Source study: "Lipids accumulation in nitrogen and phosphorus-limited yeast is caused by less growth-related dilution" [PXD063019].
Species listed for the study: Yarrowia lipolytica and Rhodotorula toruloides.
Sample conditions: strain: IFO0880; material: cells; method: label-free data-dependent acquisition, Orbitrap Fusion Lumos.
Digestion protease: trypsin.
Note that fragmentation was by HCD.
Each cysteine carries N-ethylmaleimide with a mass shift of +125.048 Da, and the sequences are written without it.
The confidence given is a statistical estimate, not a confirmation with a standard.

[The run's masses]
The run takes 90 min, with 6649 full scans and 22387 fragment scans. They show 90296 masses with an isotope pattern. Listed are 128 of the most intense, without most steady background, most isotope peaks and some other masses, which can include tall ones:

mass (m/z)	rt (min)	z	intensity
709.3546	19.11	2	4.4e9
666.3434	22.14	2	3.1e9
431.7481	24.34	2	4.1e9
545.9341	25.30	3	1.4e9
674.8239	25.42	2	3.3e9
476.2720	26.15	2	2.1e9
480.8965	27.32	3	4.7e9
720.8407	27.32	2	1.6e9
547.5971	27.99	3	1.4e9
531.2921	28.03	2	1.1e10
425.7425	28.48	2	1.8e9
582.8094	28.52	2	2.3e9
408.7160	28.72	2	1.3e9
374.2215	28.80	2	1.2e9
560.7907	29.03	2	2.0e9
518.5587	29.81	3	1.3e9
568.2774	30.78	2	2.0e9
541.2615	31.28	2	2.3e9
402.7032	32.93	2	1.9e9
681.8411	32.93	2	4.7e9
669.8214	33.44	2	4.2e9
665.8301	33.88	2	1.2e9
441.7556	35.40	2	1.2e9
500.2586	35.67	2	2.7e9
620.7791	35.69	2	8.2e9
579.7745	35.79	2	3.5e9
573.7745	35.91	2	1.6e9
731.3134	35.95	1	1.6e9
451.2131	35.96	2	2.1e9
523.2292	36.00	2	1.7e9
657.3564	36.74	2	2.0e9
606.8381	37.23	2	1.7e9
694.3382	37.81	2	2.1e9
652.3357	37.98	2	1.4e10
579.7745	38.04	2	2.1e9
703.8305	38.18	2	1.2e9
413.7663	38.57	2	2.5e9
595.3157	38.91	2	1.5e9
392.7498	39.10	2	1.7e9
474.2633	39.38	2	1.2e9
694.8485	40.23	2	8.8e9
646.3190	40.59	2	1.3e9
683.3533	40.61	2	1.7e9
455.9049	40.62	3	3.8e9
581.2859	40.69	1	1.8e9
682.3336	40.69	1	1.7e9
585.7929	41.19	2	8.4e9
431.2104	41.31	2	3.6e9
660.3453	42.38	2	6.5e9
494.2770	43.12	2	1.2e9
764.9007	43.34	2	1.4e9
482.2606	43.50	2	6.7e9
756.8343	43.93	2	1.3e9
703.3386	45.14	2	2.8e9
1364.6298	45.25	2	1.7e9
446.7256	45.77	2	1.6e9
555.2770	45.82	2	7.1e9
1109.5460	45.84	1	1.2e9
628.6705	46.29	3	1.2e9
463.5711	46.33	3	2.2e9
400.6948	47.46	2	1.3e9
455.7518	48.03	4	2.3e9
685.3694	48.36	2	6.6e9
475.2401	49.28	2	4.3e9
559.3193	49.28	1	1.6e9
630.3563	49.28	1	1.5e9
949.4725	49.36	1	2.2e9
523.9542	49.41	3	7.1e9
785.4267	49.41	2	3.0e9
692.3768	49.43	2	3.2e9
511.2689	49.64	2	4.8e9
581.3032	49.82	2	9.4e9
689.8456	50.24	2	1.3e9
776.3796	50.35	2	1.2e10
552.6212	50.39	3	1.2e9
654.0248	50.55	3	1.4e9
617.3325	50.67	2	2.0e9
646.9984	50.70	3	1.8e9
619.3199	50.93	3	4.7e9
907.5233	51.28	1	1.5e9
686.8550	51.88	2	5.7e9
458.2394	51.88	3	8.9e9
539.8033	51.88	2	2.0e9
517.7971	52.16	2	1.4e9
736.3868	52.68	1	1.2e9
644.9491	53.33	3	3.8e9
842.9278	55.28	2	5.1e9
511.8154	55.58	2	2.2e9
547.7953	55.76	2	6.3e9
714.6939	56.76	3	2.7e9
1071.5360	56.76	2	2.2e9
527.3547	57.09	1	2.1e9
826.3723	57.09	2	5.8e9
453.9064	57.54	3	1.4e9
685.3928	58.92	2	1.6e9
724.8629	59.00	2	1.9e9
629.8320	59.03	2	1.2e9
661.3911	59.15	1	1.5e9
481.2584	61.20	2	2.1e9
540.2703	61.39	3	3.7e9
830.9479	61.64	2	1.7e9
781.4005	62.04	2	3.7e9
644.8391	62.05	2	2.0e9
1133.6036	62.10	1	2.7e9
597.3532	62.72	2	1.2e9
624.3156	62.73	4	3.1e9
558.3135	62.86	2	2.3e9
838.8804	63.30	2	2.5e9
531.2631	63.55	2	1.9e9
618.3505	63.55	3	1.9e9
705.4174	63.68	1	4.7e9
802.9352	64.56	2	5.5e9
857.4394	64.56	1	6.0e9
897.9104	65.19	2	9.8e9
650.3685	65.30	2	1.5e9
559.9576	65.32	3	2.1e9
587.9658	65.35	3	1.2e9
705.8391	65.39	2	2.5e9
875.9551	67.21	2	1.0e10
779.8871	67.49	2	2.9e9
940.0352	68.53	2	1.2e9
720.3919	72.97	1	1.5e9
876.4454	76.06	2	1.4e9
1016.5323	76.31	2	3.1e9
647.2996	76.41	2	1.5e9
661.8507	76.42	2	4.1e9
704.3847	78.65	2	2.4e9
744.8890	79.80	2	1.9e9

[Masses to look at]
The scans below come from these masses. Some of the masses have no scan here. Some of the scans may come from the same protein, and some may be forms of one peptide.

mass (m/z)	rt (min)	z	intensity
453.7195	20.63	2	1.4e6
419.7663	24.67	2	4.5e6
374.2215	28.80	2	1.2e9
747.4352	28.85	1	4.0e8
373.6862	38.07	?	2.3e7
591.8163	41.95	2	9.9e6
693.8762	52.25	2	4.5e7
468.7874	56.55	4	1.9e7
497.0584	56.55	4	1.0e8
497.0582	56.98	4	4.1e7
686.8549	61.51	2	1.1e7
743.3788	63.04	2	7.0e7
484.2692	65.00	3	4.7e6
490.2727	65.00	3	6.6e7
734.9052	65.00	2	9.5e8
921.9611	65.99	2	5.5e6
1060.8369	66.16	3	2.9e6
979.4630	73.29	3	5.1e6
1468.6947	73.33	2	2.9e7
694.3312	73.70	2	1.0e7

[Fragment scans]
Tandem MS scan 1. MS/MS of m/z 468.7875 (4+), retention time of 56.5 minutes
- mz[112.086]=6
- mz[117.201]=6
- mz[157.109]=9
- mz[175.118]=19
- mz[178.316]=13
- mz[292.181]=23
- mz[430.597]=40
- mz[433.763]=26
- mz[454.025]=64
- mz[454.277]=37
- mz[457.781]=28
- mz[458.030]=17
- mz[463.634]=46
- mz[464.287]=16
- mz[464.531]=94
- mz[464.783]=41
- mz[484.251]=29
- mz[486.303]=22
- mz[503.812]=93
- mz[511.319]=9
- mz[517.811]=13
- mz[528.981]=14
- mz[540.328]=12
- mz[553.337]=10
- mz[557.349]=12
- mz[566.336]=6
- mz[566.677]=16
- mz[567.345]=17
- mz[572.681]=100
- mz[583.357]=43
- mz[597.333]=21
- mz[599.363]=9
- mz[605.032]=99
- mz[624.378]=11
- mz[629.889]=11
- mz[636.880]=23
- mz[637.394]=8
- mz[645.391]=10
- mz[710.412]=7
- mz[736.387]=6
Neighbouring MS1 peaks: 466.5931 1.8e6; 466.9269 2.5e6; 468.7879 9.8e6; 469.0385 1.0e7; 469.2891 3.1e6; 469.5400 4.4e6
Suggested sequence: RPTELLRPAVRPPTIR - high
From: BY PROTMAP: gi|472587440|gb|EMS24939.1| 60S ribosomal protein l13 [Rhodosporidium toruloides NP11] (FGENESH: predicted gene_2.717, A0A0K3CAL3)
Fragment matches:
immonium R-NH3	112.086
y1-H2O	157.109
y1	175.118
y5^2	292.181
b11^3	430.597
b7^2	433.763
y12^3	463.634
prec-H2O^4	464.287
prec-NH3^4	464.531
prec-NH3^4 M+1	464.783
b4	484.251
y4	486.303
y9^2	503.812
b9^2	517.811
b14^3	528.981
y14^3	540.328
y5-NH3	566.336
b15^3	566.677
b10^2	567.345
y15^3	572.681
y5	583.357
b5	597.333
y11-NH3^2	629.889
b11-NH3^2	636.880
b11^2	645.391
b6	710.412

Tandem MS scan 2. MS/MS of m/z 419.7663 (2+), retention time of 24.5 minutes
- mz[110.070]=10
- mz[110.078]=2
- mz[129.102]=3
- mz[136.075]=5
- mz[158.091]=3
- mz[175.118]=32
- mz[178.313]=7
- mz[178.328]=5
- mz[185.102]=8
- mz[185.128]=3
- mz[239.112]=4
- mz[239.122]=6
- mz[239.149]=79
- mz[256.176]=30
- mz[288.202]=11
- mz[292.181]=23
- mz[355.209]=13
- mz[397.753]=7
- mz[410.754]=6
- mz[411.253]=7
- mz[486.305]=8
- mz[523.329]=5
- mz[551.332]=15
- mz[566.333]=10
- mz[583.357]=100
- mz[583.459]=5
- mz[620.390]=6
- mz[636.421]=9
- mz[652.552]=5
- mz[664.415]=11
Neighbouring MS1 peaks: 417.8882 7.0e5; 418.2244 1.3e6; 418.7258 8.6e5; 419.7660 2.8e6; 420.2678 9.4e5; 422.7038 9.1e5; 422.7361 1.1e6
Against scan 1, the neutral mass is about 1033.60 Da lighter. Shared peaks include scan 1's y1, y4, y5 and y5^2.
Suggested sequence: VRPPTIR - fairly high
From: BY PROTMAP: gi|472587440|gb|EMS24939.1| 60S ribosomal protein l13 [Rhodosporidium toruloides NP11] (FGENESH: predicted gene_2.717, A0A0K3CAL3)
Fragment matches:
y1-NH3	158.091
y1	175.118
b2-NH3	239.149
b2	256.176
y2	288.202
y5^2	292.181
prec-H2O^2	410.754
prec-NH3^2	411.253
y4	486.305
b5	551.332
y5-NH3	566.333
y5	583.357
a6	636.421
b6	664.415

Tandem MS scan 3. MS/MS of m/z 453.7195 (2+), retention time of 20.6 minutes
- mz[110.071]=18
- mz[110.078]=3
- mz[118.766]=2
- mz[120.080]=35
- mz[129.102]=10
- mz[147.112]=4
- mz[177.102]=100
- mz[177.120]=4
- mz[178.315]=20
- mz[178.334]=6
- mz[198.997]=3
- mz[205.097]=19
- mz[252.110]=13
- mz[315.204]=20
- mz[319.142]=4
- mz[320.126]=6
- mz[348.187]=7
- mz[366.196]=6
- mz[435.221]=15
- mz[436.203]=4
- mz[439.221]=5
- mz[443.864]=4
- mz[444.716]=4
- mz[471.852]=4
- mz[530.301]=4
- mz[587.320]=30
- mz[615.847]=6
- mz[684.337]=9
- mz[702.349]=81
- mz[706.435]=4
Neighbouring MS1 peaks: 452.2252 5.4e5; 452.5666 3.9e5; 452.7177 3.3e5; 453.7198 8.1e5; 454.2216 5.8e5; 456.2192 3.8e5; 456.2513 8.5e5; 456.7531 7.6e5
Suggested sequence: GFDGTNPAK - high
From: BY PROTMAP: gi|472586584|gb|EMS24103.1| cytochrome b5 [Rhodosporidium toruloides NP11] gi|647397989|emb|CDR41506.1| RHTO0S06e02454g1_1 [Rhodosporidium toruloides] (FGENESH: predicted gene_2.102, A0A0K3C8U5)
Fragment matches:
immonium F	120.080
y1-H2O	129.102
y1	147.112
a2	177.102
b2	205.097
y3	315.204
b3	320.126
prec-H2O^2	444.716
y5	530.301
y6	587.320
y7-H2O	684.337
y7	702.349

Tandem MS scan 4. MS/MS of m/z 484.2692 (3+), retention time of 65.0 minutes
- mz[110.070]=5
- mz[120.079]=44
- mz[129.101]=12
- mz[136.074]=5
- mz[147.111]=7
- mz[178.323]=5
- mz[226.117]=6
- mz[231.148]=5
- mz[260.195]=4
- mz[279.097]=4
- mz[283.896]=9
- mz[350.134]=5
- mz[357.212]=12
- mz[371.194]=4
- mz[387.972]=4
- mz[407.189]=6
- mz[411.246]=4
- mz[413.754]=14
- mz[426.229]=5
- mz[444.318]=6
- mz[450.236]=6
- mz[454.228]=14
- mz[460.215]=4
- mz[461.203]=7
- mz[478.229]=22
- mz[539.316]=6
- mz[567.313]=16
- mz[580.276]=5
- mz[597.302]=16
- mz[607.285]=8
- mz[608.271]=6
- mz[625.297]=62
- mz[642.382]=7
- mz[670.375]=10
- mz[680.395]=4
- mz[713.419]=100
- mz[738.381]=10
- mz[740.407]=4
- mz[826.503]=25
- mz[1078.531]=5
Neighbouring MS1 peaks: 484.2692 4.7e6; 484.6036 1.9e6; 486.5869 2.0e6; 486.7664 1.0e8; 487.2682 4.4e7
Suggested sequence: KYDAFLAS[Dehydrated]EALIK - low; else KYDAFLASE[Dehydrated]ALIK - low
The peaks do not settle the modification site.
From: Ribosomal protein (AAT19DRAFT_16003, A0A061AI54)
Fragment matches, assuming the first:
immonium F	120.079
y1-H2O	129.101
immonium Y	136.074
y1	147.111
y2	260.195
internal-YD	279.097
internal-YDA	350.134
y7^2	357.212
b3	407.189
y8^2	413.754
y4	444.318
a4	450.236
b4-H2O	460.215
b4-NH3	461.203
b4	478.229
a5	597.302
b5-H2O	607.285
b5-NH3	608.271
b5	625.297
y6	642.382
y7	713.419
b6	738.381
y8	826.503

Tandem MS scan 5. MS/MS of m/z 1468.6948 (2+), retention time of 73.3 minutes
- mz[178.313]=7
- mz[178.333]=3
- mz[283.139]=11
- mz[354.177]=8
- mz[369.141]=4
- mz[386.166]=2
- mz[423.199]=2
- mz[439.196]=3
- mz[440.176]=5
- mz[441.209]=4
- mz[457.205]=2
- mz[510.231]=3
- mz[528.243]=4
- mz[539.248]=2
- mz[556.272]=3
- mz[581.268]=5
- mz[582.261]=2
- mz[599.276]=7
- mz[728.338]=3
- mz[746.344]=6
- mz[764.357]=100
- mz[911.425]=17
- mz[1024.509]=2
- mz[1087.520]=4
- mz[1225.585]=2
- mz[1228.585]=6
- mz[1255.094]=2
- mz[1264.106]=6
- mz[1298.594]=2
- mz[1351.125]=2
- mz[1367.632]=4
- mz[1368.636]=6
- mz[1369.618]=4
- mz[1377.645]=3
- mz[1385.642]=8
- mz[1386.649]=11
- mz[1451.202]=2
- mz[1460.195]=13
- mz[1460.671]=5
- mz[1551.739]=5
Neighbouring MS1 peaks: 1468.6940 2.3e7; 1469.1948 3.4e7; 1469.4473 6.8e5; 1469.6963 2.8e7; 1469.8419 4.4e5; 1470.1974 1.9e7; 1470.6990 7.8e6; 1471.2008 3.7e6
Suggested sequence: QEQAVQTAFSHSAPTQSNLFPGQASSAF - fairly high
From: RNA polymerase II degradation factor 1 (FGENESH: predicted gene_17.105, A0A0K3CVP8)
Fragment matches:
internal-PGQ	283.139
internal-PGQA	354.177
b3-NH3	369.141
b3	386.166
b4-H2O	439.196
b4-NH3	440.176
internal-PGQAS	441.209
b4	457.205
internal-PTQSN	528.243
b5-NH3	539.248
b5	556.272
y8-H2O	746.344
y8	764.357
y9	911.425
y10	1024.509
y12	1225.585
b24-NH3^2	1255.094
b25-NH3^2	1298.594
b13-H2O	1367.632
b27-NH3^2	1377.645
b13	1385.642
b13 M+1	1386.649
y15	1551.739

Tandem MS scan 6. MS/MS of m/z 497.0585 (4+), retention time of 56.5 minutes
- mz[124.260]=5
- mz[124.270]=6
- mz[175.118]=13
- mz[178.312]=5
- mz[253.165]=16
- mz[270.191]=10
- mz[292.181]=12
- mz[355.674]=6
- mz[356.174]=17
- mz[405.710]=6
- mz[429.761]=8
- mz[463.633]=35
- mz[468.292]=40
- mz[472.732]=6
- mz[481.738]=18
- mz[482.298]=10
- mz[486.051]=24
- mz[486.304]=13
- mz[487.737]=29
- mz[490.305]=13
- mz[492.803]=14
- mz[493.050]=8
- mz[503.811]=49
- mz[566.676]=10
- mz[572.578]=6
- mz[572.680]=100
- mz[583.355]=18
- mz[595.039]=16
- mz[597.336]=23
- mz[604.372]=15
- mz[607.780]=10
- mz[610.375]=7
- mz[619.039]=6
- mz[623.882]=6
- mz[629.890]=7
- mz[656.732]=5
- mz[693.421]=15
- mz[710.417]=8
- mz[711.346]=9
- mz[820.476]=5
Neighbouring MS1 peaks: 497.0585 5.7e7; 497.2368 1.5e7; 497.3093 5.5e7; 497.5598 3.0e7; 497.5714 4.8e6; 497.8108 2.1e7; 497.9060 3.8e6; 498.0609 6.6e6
Compared with scan 1, this peptide measures about 113.08 Da heavier. The two peak together, so the shorter may have broken off the longer in the ion source. Shared peaks include that scan's y1, y4, y5, y5^2, y9^2, y12^3 and y15^3. Moved by the same mass, divided by the ion's charge: that scan's b4 to 597.336 (b5 here), b5 to 710.417 (b6 here), b7^2 to 490.305 (b8^2 here), b10^2 to 623.882 (b11^2 here), b14^3 to 566.676 (b15^3 here).
Suggested sequence: LRPTELLRPAVRPPTIR - high
From: BY PROTMAP: gi|472587440|gb|EMS24939.1| 60S ribosomal protein l13 [Rhodosporidium toruloides NP11] (FGENESH: predicted gene_2.717, A0A0K3CAL3)
Fragment matches:
y1	175.118
b2-NH3	253.165
b2	270.191
y5^2	292.181
y15^4	429.761
y12^3	463.633
b4	468.292
y4	486.304
b8^2	490.305
prec-NH3^4	492.803
prec-NH3^4 M+1	493.050
y9^2	503.811
b15^3	566.676
y15^3	572.680
y5	583.355
b5	597.336
b16^3	604.372
b11^2	623.882
y11-NH3^2	629.890
b12-NH3^2	693.421
b6	710.417

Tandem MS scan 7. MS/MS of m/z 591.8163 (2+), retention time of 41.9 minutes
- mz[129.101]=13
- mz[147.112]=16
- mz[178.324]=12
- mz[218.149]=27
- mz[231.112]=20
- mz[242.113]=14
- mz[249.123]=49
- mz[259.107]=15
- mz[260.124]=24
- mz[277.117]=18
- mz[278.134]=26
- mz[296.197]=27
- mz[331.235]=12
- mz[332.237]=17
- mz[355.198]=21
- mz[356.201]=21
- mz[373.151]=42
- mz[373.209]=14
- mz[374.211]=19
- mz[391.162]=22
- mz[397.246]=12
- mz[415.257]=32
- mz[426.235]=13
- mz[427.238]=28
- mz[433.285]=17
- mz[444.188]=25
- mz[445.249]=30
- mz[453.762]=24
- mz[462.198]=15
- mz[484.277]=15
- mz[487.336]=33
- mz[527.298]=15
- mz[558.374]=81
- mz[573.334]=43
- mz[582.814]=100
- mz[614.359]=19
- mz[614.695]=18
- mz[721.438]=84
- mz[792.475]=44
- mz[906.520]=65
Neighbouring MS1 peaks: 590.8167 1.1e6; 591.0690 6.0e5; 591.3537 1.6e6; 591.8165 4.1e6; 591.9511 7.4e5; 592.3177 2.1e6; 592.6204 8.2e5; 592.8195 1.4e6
Suggested sequence: EFNAYAALRK - high
From: BY PROTMAP: gi|472587440|gb|EMS24939.1| 60S ribosomal protein l13 [Rhodosporidium toruloides NP11] (FGENESH: predicted gene_2.717, A0A0K3CAL3)
Fragment matches:
y1-H2O	129.101
y1	147.112
a2	249.123
b2-H2O	259.107
b2	277.117
b3-H2O	373.151
b3	391.162
b4-H2O	444.188
y8-NH3^2	445.249
y8^2	453.762
b4	462.198
y4	487.336
y9^2	527.298
y5	558.374
prec-H2O^2	582.814
y6	721.438
y7	792.475
y8	906.520

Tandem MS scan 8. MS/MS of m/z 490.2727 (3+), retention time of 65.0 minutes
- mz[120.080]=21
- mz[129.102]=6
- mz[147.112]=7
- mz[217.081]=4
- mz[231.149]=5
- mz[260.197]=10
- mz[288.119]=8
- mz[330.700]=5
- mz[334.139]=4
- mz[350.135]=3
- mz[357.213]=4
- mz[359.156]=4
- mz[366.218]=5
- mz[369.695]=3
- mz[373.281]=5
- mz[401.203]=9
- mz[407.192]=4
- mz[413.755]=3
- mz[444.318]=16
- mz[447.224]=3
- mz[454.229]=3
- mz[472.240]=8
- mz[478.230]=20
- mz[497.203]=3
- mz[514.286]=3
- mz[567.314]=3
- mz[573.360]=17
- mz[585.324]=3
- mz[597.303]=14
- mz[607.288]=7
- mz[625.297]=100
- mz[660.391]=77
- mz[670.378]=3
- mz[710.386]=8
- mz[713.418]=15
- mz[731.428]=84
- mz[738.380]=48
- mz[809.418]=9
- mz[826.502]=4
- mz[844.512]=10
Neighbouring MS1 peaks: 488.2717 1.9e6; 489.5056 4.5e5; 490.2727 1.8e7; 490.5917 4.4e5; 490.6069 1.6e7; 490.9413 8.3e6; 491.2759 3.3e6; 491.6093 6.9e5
Suggested sequence: KYDAFLASEALIK - high
From: Ribosomal protein (AAT19DRAFT_16003, A0A061AI54)
Fragment matches:
immonium F	120.080
y1-H2O	129.102
y1	147.112
internal-SE	217.081
y2	260.197
internal-ASE	288.119
y6^2	330.700
internal-DAF	334.139
internal-YDA	350.135
y7-H2O^2	357.213
internal-ASEA	359.156
y7^2	366.218
b6^2	369.695
y3	373.281
internal-LASE	401.203
b3	407.192
y8-H2O^2	413.755
y4	444.318
internal-DAFL	447.224
b4	478.230
internal-YDAF	497.203
y5	573.360
a5	597.303
b5-H2O	607.288
b5	625.297
y6	660.391
a6	710.386
y7-H2O	713.418
y7	731.428
b6	738.380
b7	809.418
y8-H2O	826.502
y8	844.512

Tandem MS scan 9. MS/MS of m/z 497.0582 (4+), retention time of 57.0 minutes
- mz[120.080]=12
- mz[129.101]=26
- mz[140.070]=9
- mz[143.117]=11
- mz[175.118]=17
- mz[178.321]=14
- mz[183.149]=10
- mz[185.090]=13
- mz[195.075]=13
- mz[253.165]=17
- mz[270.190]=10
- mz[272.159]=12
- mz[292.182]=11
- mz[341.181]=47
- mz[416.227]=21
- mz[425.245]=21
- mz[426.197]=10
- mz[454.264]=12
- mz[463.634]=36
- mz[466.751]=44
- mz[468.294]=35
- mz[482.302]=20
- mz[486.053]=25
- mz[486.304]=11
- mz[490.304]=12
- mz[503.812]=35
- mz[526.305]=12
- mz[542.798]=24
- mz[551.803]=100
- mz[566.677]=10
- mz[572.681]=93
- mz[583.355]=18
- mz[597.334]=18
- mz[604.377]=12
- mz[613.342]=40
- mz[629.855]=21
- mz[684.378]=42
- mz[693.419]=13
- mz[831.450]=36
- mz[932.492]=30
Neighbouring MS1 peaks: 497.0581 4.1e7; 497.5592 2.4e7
The same precursor as scan 6 and at about the same time. The peaks in common include that scan's b16^3, y1, y4, y5, y5^2, y9^2, y12^3 and y15^3.
Suggested sequence: LRPTELLRPAVRPPTIR - high
From: BY PROTMAP: gi|472587440|gb|EMS24939.1| 60S ribosomal protein l13 [Rhodosporidium toruloides NP11] (FGENESH: predicted gene_2.717, A0A0K3CAL3)
Fragment matches:
y1	175.118
b2-NH3	253.165
b2	270.190
y5^2	292.182
y12^3	463.634
b4	468.294
y4	486.304
b8^2	490.304
y9^2	503.812
b15^3	566.677
y15^3	572.681
y5	583.355
b5	597.334
b16^3	604.377
b12-NH3^2	693.419

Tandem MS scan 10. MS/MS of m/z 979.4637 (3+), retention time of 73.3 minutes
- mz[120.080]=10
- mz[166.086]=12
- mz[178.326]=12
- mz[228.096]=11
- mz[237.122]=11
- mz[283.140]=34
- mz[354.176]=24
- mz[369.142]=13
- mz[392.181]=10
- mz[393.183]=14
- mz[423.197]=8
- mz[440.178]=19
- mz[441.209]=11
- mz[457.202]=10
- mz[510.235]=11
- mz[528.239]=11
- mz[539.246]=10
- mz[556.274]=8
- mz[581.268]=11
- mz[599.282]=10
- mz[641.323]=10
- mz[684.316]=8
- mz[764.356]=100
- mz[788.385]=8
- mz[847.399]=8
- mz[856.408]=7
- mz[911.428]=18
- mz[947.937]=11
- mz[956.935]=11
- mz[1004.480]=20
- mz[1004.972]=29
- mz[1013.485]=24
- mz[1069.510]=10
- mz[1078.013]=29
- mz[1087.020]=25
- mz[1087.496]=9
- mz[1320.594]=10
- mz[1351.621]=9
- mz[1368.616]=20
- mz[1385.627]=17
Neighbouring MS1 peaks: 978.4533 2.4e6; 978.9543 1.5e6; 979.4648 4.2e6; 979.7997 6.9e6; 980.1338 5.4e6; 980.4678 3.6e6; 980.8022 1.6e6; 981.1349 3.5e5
Same neutral mass as scan 5, in a different charge state and at about the same time. Recurring here: scan 5's b4, b5, b13, y8 and y9.
Suggested sequence: QEQAVQTAFSHSAPTQSNLFPGQASSAF - fairly high
From: RNA polymerase II degradation factor 1 (FGENESH: predicted gene_17.105, A0A0K3CVP8)
Fragment matches:
immonium F	120.080
y1	166.086
y2	237.122
internal-PGQ	283.140
internal-PGQA	354.176
b3-NH3	369.142
y4-H2O	393.183
b4-NH3	440.178
internal-PGQAS	441.209
b4	457.202
internal-PTQSN	528.239
b5-NH3	539.246
b5	556.274
internal-PTQSNL	641.323
b13-H2O^2	684.316
y8	764.356
b16-H2O^2	847.399
b8	856.408
y9	911.428
b18-H2O^2	947.937
b18^2	956.935
b19-H2O^2	1004.480
b19-NH3^2	1004.972
b19^2	1013.485
b20-H2O^2	1078.013
b20^2	1087.020
b13-NH3	1368.616
b13	1385.627

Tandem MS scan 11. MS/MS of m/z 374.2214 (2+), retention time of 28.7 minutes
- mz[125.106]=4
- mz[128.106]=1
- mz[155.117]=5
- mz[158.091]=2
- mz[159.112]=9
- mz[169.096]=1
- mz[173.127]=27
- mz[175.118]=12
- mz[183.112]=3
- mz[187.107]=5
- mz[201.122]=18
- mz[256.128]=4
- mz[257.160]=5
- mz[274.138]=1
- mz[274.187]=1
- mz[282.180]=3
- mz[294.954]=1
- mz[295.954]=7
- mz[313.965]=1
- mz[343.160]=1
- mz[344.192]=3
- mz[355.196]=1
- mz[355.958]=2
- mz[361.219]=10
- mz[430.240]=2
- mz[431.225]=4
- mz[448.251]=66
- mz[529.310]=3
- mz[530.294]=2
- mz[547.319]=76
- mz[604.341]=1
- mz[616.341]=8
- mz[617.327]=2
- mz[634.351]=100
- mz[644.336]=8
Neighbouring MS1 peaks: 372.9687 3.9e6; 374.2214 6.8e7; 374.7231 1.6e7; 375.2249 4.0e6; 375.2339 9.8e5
Suggested sequence: LSVSSVR - high
From: Ribosomal protein (AAT19DRAFT_16003, A0A061AI54)
Fragment matches:
y1-NH3	158.091
internal-SV-CO	159.112
internal-SV-H2O	169.096
a2	173.127
y1	175.118
b2-H2O	183.112
internal-SV	187.107
b2	201.122
internal-SVS-H2O	256.128
y2-NH3	257.160
internal-SVS	274.138
y2	274.187
b3-H2O	282.180
y3-NH3	344.192
y3	361.219
y4-H2O	430.240
y4-NH3	431.225
y4	448.251
y5-H2O	529.310
y5-NH3	530.294
y5	547.319
y6-H2O	616.341
y6-NH3	617.327
y6	634.351

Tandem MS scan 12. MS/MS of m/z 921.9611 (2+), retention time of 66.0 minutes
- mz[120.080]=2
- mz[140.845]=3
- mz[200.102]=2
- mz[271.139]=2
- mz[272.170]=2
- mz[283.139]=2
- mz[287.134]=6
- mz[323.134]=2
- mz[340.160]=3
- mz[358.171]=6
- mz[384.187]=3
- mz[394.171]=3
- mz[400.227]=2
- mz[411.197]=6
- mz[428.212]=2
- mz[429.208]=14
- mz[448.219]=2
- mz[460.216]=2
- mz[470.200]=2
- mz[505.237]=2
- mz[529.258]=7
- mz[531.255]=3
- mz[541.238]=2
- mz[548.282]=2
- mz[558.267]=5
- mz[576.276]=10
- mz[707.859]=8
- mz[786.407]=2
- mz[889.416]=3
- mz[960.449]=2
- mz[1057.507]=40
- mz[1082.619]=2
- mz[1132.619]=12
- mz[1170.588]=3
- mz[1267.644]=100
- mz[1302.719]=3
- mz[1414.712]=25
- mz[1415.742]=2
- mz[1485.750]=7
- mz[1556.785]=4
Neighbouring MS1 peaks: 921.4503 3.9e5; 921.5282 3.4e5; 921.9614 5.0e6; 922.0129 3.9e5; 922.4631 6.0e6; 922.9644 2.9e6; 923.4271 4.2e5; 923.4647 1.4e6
Suggested sequence: SAQAAFPIPAGMTAEQPR - high
From: BY PROTMAP: gi|472587440|gb|EMS24939.1| 60S ribosomal protein l13 [Rhodosporidium toruloides NP11] (FGENESH: predicted gene_2.717, A0A0K3CAL3)
Fragment matches:
immonium F	120.080
internal-AQ	200.102
internal-AQA	271.139
y2	272.170
b3	287.134
b4-H2O	340.160
b4	358.171
y3	400.227
b5-H2O	411.197
b5	429.208
y10^2	529.258
a6	548.282
b6-H2O	558.267
b6	576.276
y13^2	707.859
b8	786.407
y8	889.416
y9	960.449
y10	1057.507
y11	1170.588
y12	1267.644
y13	1414.712
y14	1485.750
y15	1556.785

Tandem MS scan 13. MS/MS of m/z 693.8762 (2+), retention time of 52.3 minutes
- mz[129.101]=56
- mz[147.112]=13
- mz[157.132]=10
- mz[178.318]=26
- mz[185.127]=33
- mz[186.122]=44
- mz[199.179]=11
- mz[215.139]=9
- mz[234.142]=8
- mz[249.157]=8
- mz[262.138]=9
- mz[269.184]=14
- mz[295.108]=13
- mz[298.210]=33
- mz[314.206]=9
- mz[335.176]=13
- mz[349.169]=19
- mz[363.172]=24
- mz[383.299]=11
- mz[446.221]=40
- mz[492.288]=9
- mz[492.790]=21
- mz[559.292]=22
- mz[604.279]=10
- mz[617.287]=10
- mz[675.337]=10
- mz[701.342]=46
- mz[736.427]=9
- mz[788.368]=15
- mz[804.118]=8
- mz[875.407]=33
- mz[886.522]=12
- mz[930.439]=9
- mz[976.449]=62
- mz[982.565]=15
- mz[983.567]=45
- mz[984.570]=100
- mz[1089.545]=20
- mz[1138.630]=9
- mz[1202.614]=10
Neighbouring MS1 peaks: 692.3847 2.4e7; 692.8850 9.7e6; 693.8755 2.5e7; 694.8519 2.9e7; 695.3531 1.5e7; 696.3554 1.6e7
Suggested sequence: LALLTSSPSAPDSK - high
From: Anaphase-promoting complex subunit 4 (FGENESH: predicted gene_9.238, A0A0K3CPB4)
Fragment matches:
y1-H2O	129.101
y1	147.112
a2	157.132
b2	185.127
y2	234.142
b3	298.210
y3	349.169
y4	446.221
y7	701.342
y8	788.368
y9	875.407
y10	976.449
y11	1089.545
y12	1202.614

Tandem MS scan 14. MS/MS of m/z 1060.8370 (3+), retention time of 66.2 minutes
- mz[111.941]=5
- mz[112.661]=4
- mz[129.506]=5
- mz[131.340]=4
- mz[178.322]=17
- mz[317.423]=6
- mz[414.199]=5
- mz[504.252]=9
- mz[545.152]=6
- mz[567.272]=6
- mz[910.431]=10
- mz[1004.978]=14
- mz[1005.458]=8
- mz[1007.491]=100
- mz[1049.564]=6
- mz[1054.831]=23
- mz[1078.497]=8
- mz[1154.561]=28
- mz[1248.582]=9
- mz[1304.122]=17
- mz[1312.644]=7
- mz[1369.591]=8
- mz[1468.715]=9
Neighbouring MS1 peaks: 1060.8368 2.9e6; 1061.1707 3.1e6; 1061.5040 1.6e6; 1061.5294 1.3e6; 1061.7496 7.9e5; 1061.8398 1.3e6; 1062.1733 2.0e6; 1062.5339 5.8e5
Suggested sequence: QEQ[Deamidated]AVQTAFSHSAPTQSNLFPGQASSAFSR - very low; else QEQAVQ[Deamidated]TAFSHSAPTQSNLFPGQASSAFSR - very low; else Q[Deamidated]EQAVQTAFSHSAPTQSNLFPGQASSAFSR - very low; else QEQAVQTAFSHSAPTQ[Deamidated]SNLFPGQASSAFSR - very low
From: RNA polymerase II degradation factor 1 (FGENESH: predicted gene_17.105, A0A0K3CVP8), if the peptide is right
Fragment matches, assuming the first:
internal-PTQS	414.199
y10^2	504.252
y9	910.431
b19-H2O^2	1004.978
b19-NH3^2	1005.458
y10	1007.491
prec-H2O^3	1054.831
b20-H2O^2	1078.497
y11	1154.561
y24^2	1248.582
y25-NH3^2	1304.122
y25^2	1312.644
b13-NH3	1369.591
y14	1468.715

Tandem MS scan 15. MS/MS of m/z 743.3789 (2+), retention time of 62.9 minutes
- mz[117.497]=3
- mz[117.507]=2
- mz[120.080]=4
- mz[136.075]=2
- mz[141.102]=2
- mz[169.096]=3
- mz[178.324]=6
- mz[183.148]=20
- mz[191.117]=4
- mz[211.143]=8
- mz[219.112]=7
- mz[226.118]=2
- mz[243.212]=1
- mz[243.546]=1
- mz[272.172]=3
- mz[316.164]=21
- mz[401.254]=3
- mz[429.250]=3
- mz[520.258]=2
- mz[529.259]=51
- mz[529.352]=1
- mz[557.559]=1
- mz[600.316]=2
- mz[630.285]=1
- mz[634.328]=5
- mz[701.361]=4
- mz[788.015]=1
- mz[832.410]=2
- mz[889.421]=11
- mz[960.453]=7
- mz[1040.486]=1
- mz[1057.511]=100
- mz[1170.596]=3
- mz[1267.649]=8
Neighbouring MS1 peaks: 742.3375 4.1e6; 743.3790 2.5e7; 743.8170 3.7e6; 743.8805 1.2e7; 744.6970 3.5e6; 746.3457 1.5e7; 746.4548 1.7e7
Against scan 12, the neutral mass is about 357.16 Da lighter. The peaks in common include that scan's y2, y8, y9, y10, y10^2, y11 and y12. Moved by the same mass: scan 12's b6 to 219.112 (b2 here), b8 to 429.250 (b4 here).
Suggested sequence: AFPIPAGMTAEQPR - high
From: BY PROTMAP: gi|472587440|gb|EMS24939.1| 60S ribosomal protein l13 [Rhodosporidium toruloides NP11] (FGENESH: predicted gene_2.717, A0A0K3CAL3)
Fragment matches:
immonium F	120.080
internal-PA-CO	141.102
internal-PA	169.096
internal-PI-CO	183.148
a2	191.117
internal-PI	211.143
b2	219.112
internal-QP	226.118
y2	272.172
b3	316.164
a4	401.254
b4	429.250
y10-H2O^2	520.258
y10^2	529.259
y5	600.316
y12^2	634.328
y6	701.361
y8	889.421
y9	960.453
y10-NH3	1040.486
y10	1057.511
y11	1170.596
y12	1267.649

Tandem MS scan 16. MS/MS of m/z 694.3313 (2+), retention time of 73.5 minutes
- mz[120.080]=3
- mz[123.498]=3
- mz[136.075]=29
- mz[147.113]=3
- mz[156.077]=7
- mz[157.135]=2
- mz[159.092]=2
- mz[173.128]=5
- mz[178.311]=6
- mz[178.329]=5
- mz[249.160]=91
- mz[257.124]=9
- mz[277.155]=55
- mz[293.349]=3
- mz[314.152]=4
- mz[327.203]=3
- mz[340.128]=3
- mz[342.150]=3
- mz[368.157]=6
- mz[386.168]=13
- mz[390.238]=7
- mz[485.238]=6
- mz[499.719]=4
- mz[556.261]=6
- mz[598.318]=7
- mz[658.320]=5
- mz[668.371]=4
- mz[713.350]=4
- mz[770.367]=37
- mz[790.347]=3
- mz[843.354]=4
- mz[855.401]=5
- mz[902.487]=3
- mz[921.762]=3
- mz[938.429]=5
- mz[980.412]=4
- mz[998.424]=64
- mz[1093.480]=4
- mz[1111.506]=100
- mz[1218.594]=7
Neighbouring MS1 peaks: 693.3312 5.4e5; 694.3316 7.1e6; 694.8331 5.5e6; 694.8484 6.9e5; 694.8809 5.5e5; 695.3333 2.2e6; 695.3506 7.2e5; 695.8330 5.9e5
Suggested sequence: YILCGDLVETH - high
From: BY PROTMAP: gi|472586584|gb|EMS24103.1| cytochrome b5 [Rhodosporidium toruloides NP11] gi|647397989|emb|CDR41506.1| RHTO0S06e02454g1_1 [Rhodosporidium toruloides] (FGENESH: predicted gene_2.102, A0A0K3C8U5)
Fragment matches:
immonium Y	136.075
y1	156.077
a2	249.160
y2	257.124
b2	277.155
internal-LC-CO	314.152
internal-LC	342.150
y3-H2O	368.157
y3	386.168
b3	390.238
y4	485.238
y8^2	499.719
y9^2	556.261
y5	598.318
y6	713.350
y7	770.367
b6	790.347
y8-H2O	980.412
y8	998.424
y9	1111.506

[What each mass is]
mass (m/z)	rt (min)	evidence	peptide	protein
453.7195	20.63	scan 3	GFDGTNPAK	BY PROTMAP: gi|472586584|gb|EMS24103.1| cytochrome b5 [Rhodosporidium toruloides NP11] gi|647397989|emb|CDR41506.1| RHTO0S06e02454g1_1 [Rhodosporidium toruloides] (A0A0K3C8U5)
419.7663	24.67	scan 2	VRPPTIR	BY PROTMAP: gi|472587440|gb|EMS24939.1| 60S ribosomal protein l13 [Rhodosporidium toruloides NP11] (A0A0K3CAL3)
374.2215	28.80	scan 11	LSVSSVR	Ribosomal protein (A0A061AI54)
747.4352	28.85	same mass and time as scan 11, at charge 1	LSVSSVR	Ribosomal protein (A0A061AI54)
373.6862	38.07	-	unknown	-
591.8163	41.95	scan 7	EFNAYAALRK	BY PROTMAP: gi|472587440|gb|EMS24939.1| 60S ribosomal protein l13 [Rhodosporidium toruloides NP11] (A0A0K3CAL3)
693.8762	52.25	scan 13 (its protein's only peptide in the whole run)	LALLTSSPSAPDSK	Anaphase-promoting complex subunit 4 (A0A0K3CPB4) (rests on one peptide)
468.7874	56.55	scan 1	RPTELLRPAVRPPTIR	BY PROTMAP: gi|472587440|gb|EMS24939.1| 60S ribosomal protein l13 [Rhodosporidium toruloides NP11] (A0A0K3CAL3)
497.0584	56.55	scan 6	LRPTELLRPAVRPPTIR	BY PROTMAP: gi|472587440|gb|EMS24939.1| 60S ribosomal protein l13 [Rhodosporidium toruloides NP11] (A0A0K3CAL3)
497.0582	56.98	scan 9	LRPTELLRPAVRPPTIR	BY PROTMAP: gi|472587440|gb|EMS24939.1| 60S ribosomal protein l13 [Rhodosporidium toruloides NP11] (A0A0K3CAL3)
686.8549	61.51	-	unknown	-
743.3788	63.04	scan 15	AFPIPAGMTAEQPR	BY PROTMAP: gi|472587440|gb|EMS24939.1| 60S ribosomal protein l13 [Rhodosporidium toruloides NP11] (A0A0K3CAL3)
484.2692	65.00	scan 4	KYDAFLAS[Dehydrated]EALIK (site uncertain)	Ribosomal protein (A0A061AI54)
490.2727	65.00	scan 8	KYDAFLASEALIK	Ribosomal protein (A0A061AI54)
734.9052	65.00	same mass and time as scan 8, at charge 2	KYDAFLASEALIK	Ribosomal protein (A0A061AI54)
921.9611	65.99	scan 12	SAQAAFPIPAGMTAEQPR	BY PROTMAP: gi|472587440|gb|EMS24939.1| 60S ribosomal protein l13 [Rhodosporidium toruloides NP11] (A0A0K3CAL3)
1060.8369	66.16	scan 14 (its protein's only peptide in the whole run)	QEQ[Deamidated]AVQTAFSHSAPTQSNLFPGQASSAFSR (only a guess)	RNA polymerase II degradation factor 1 (A0A0K3CVP8), if the peptide is right (rests on one peptide)
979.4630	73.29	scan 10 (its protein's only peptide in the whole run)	QEQAVQTAFSHSAPTQSNLFPGQASSAF	RNA polymerase II degradation factor 1 (A0A0K3CVP8) (rests on one peptide)
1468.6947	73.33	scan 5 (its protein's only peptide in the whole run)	QEQAVQTAFSHSAPTQSNLFPGQASSAF	RNA polymerase II degradation factor 1 (A0A0K3CVP8) (rests on one peptide)
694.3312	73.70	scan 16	YILCGDLVETH	BY PROTMAP: gi|472586584|gb|EMS24103.1| cytochrome b5 [Rhodosporidium toruloides NP11] gi|647397989|emb|CDR41506.1| RHTO0S06e02454g1_1 [Rhodosporidium toruloides] (A0A0K3C8U5)

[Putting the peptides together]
- Scans 1, 2, 6, 7, 9, 12 and 15: 6 peptides of BY PROTMAP: gi|472587440|gb|EMS24939.1| 60S ribosomal protein l13 [Rhodosporidium toruloides NP11] (FGENESH: predicted gene_2.717, A0A0K3CAL3). These scans cover residues 54-70, 156-173 and 181-190 of its 217 residues.
- Scans 3 and 16: 2 peptides of BY PROTMAP: gi|472586584|gb|EMS24103.1| cytochrome b5 [Rhodosporidium toruloides NP11] gi|647397989|emb|CDR41506.1| RHTO0S06e02454g1_1 [Rhodosporidium toruloides] (FGENESH: predicted gene_2.102, A0A0K3C8U5). These scans cover residues 86-94 and 177-187 of its 187 residues.
- Scans 4, 8 and 11: 2 peptides of Ribosomal protein (AAT19DRAFT_16003, A0A061AI54). These scans cover residues 6-12 and 108-120 of its 219 residues.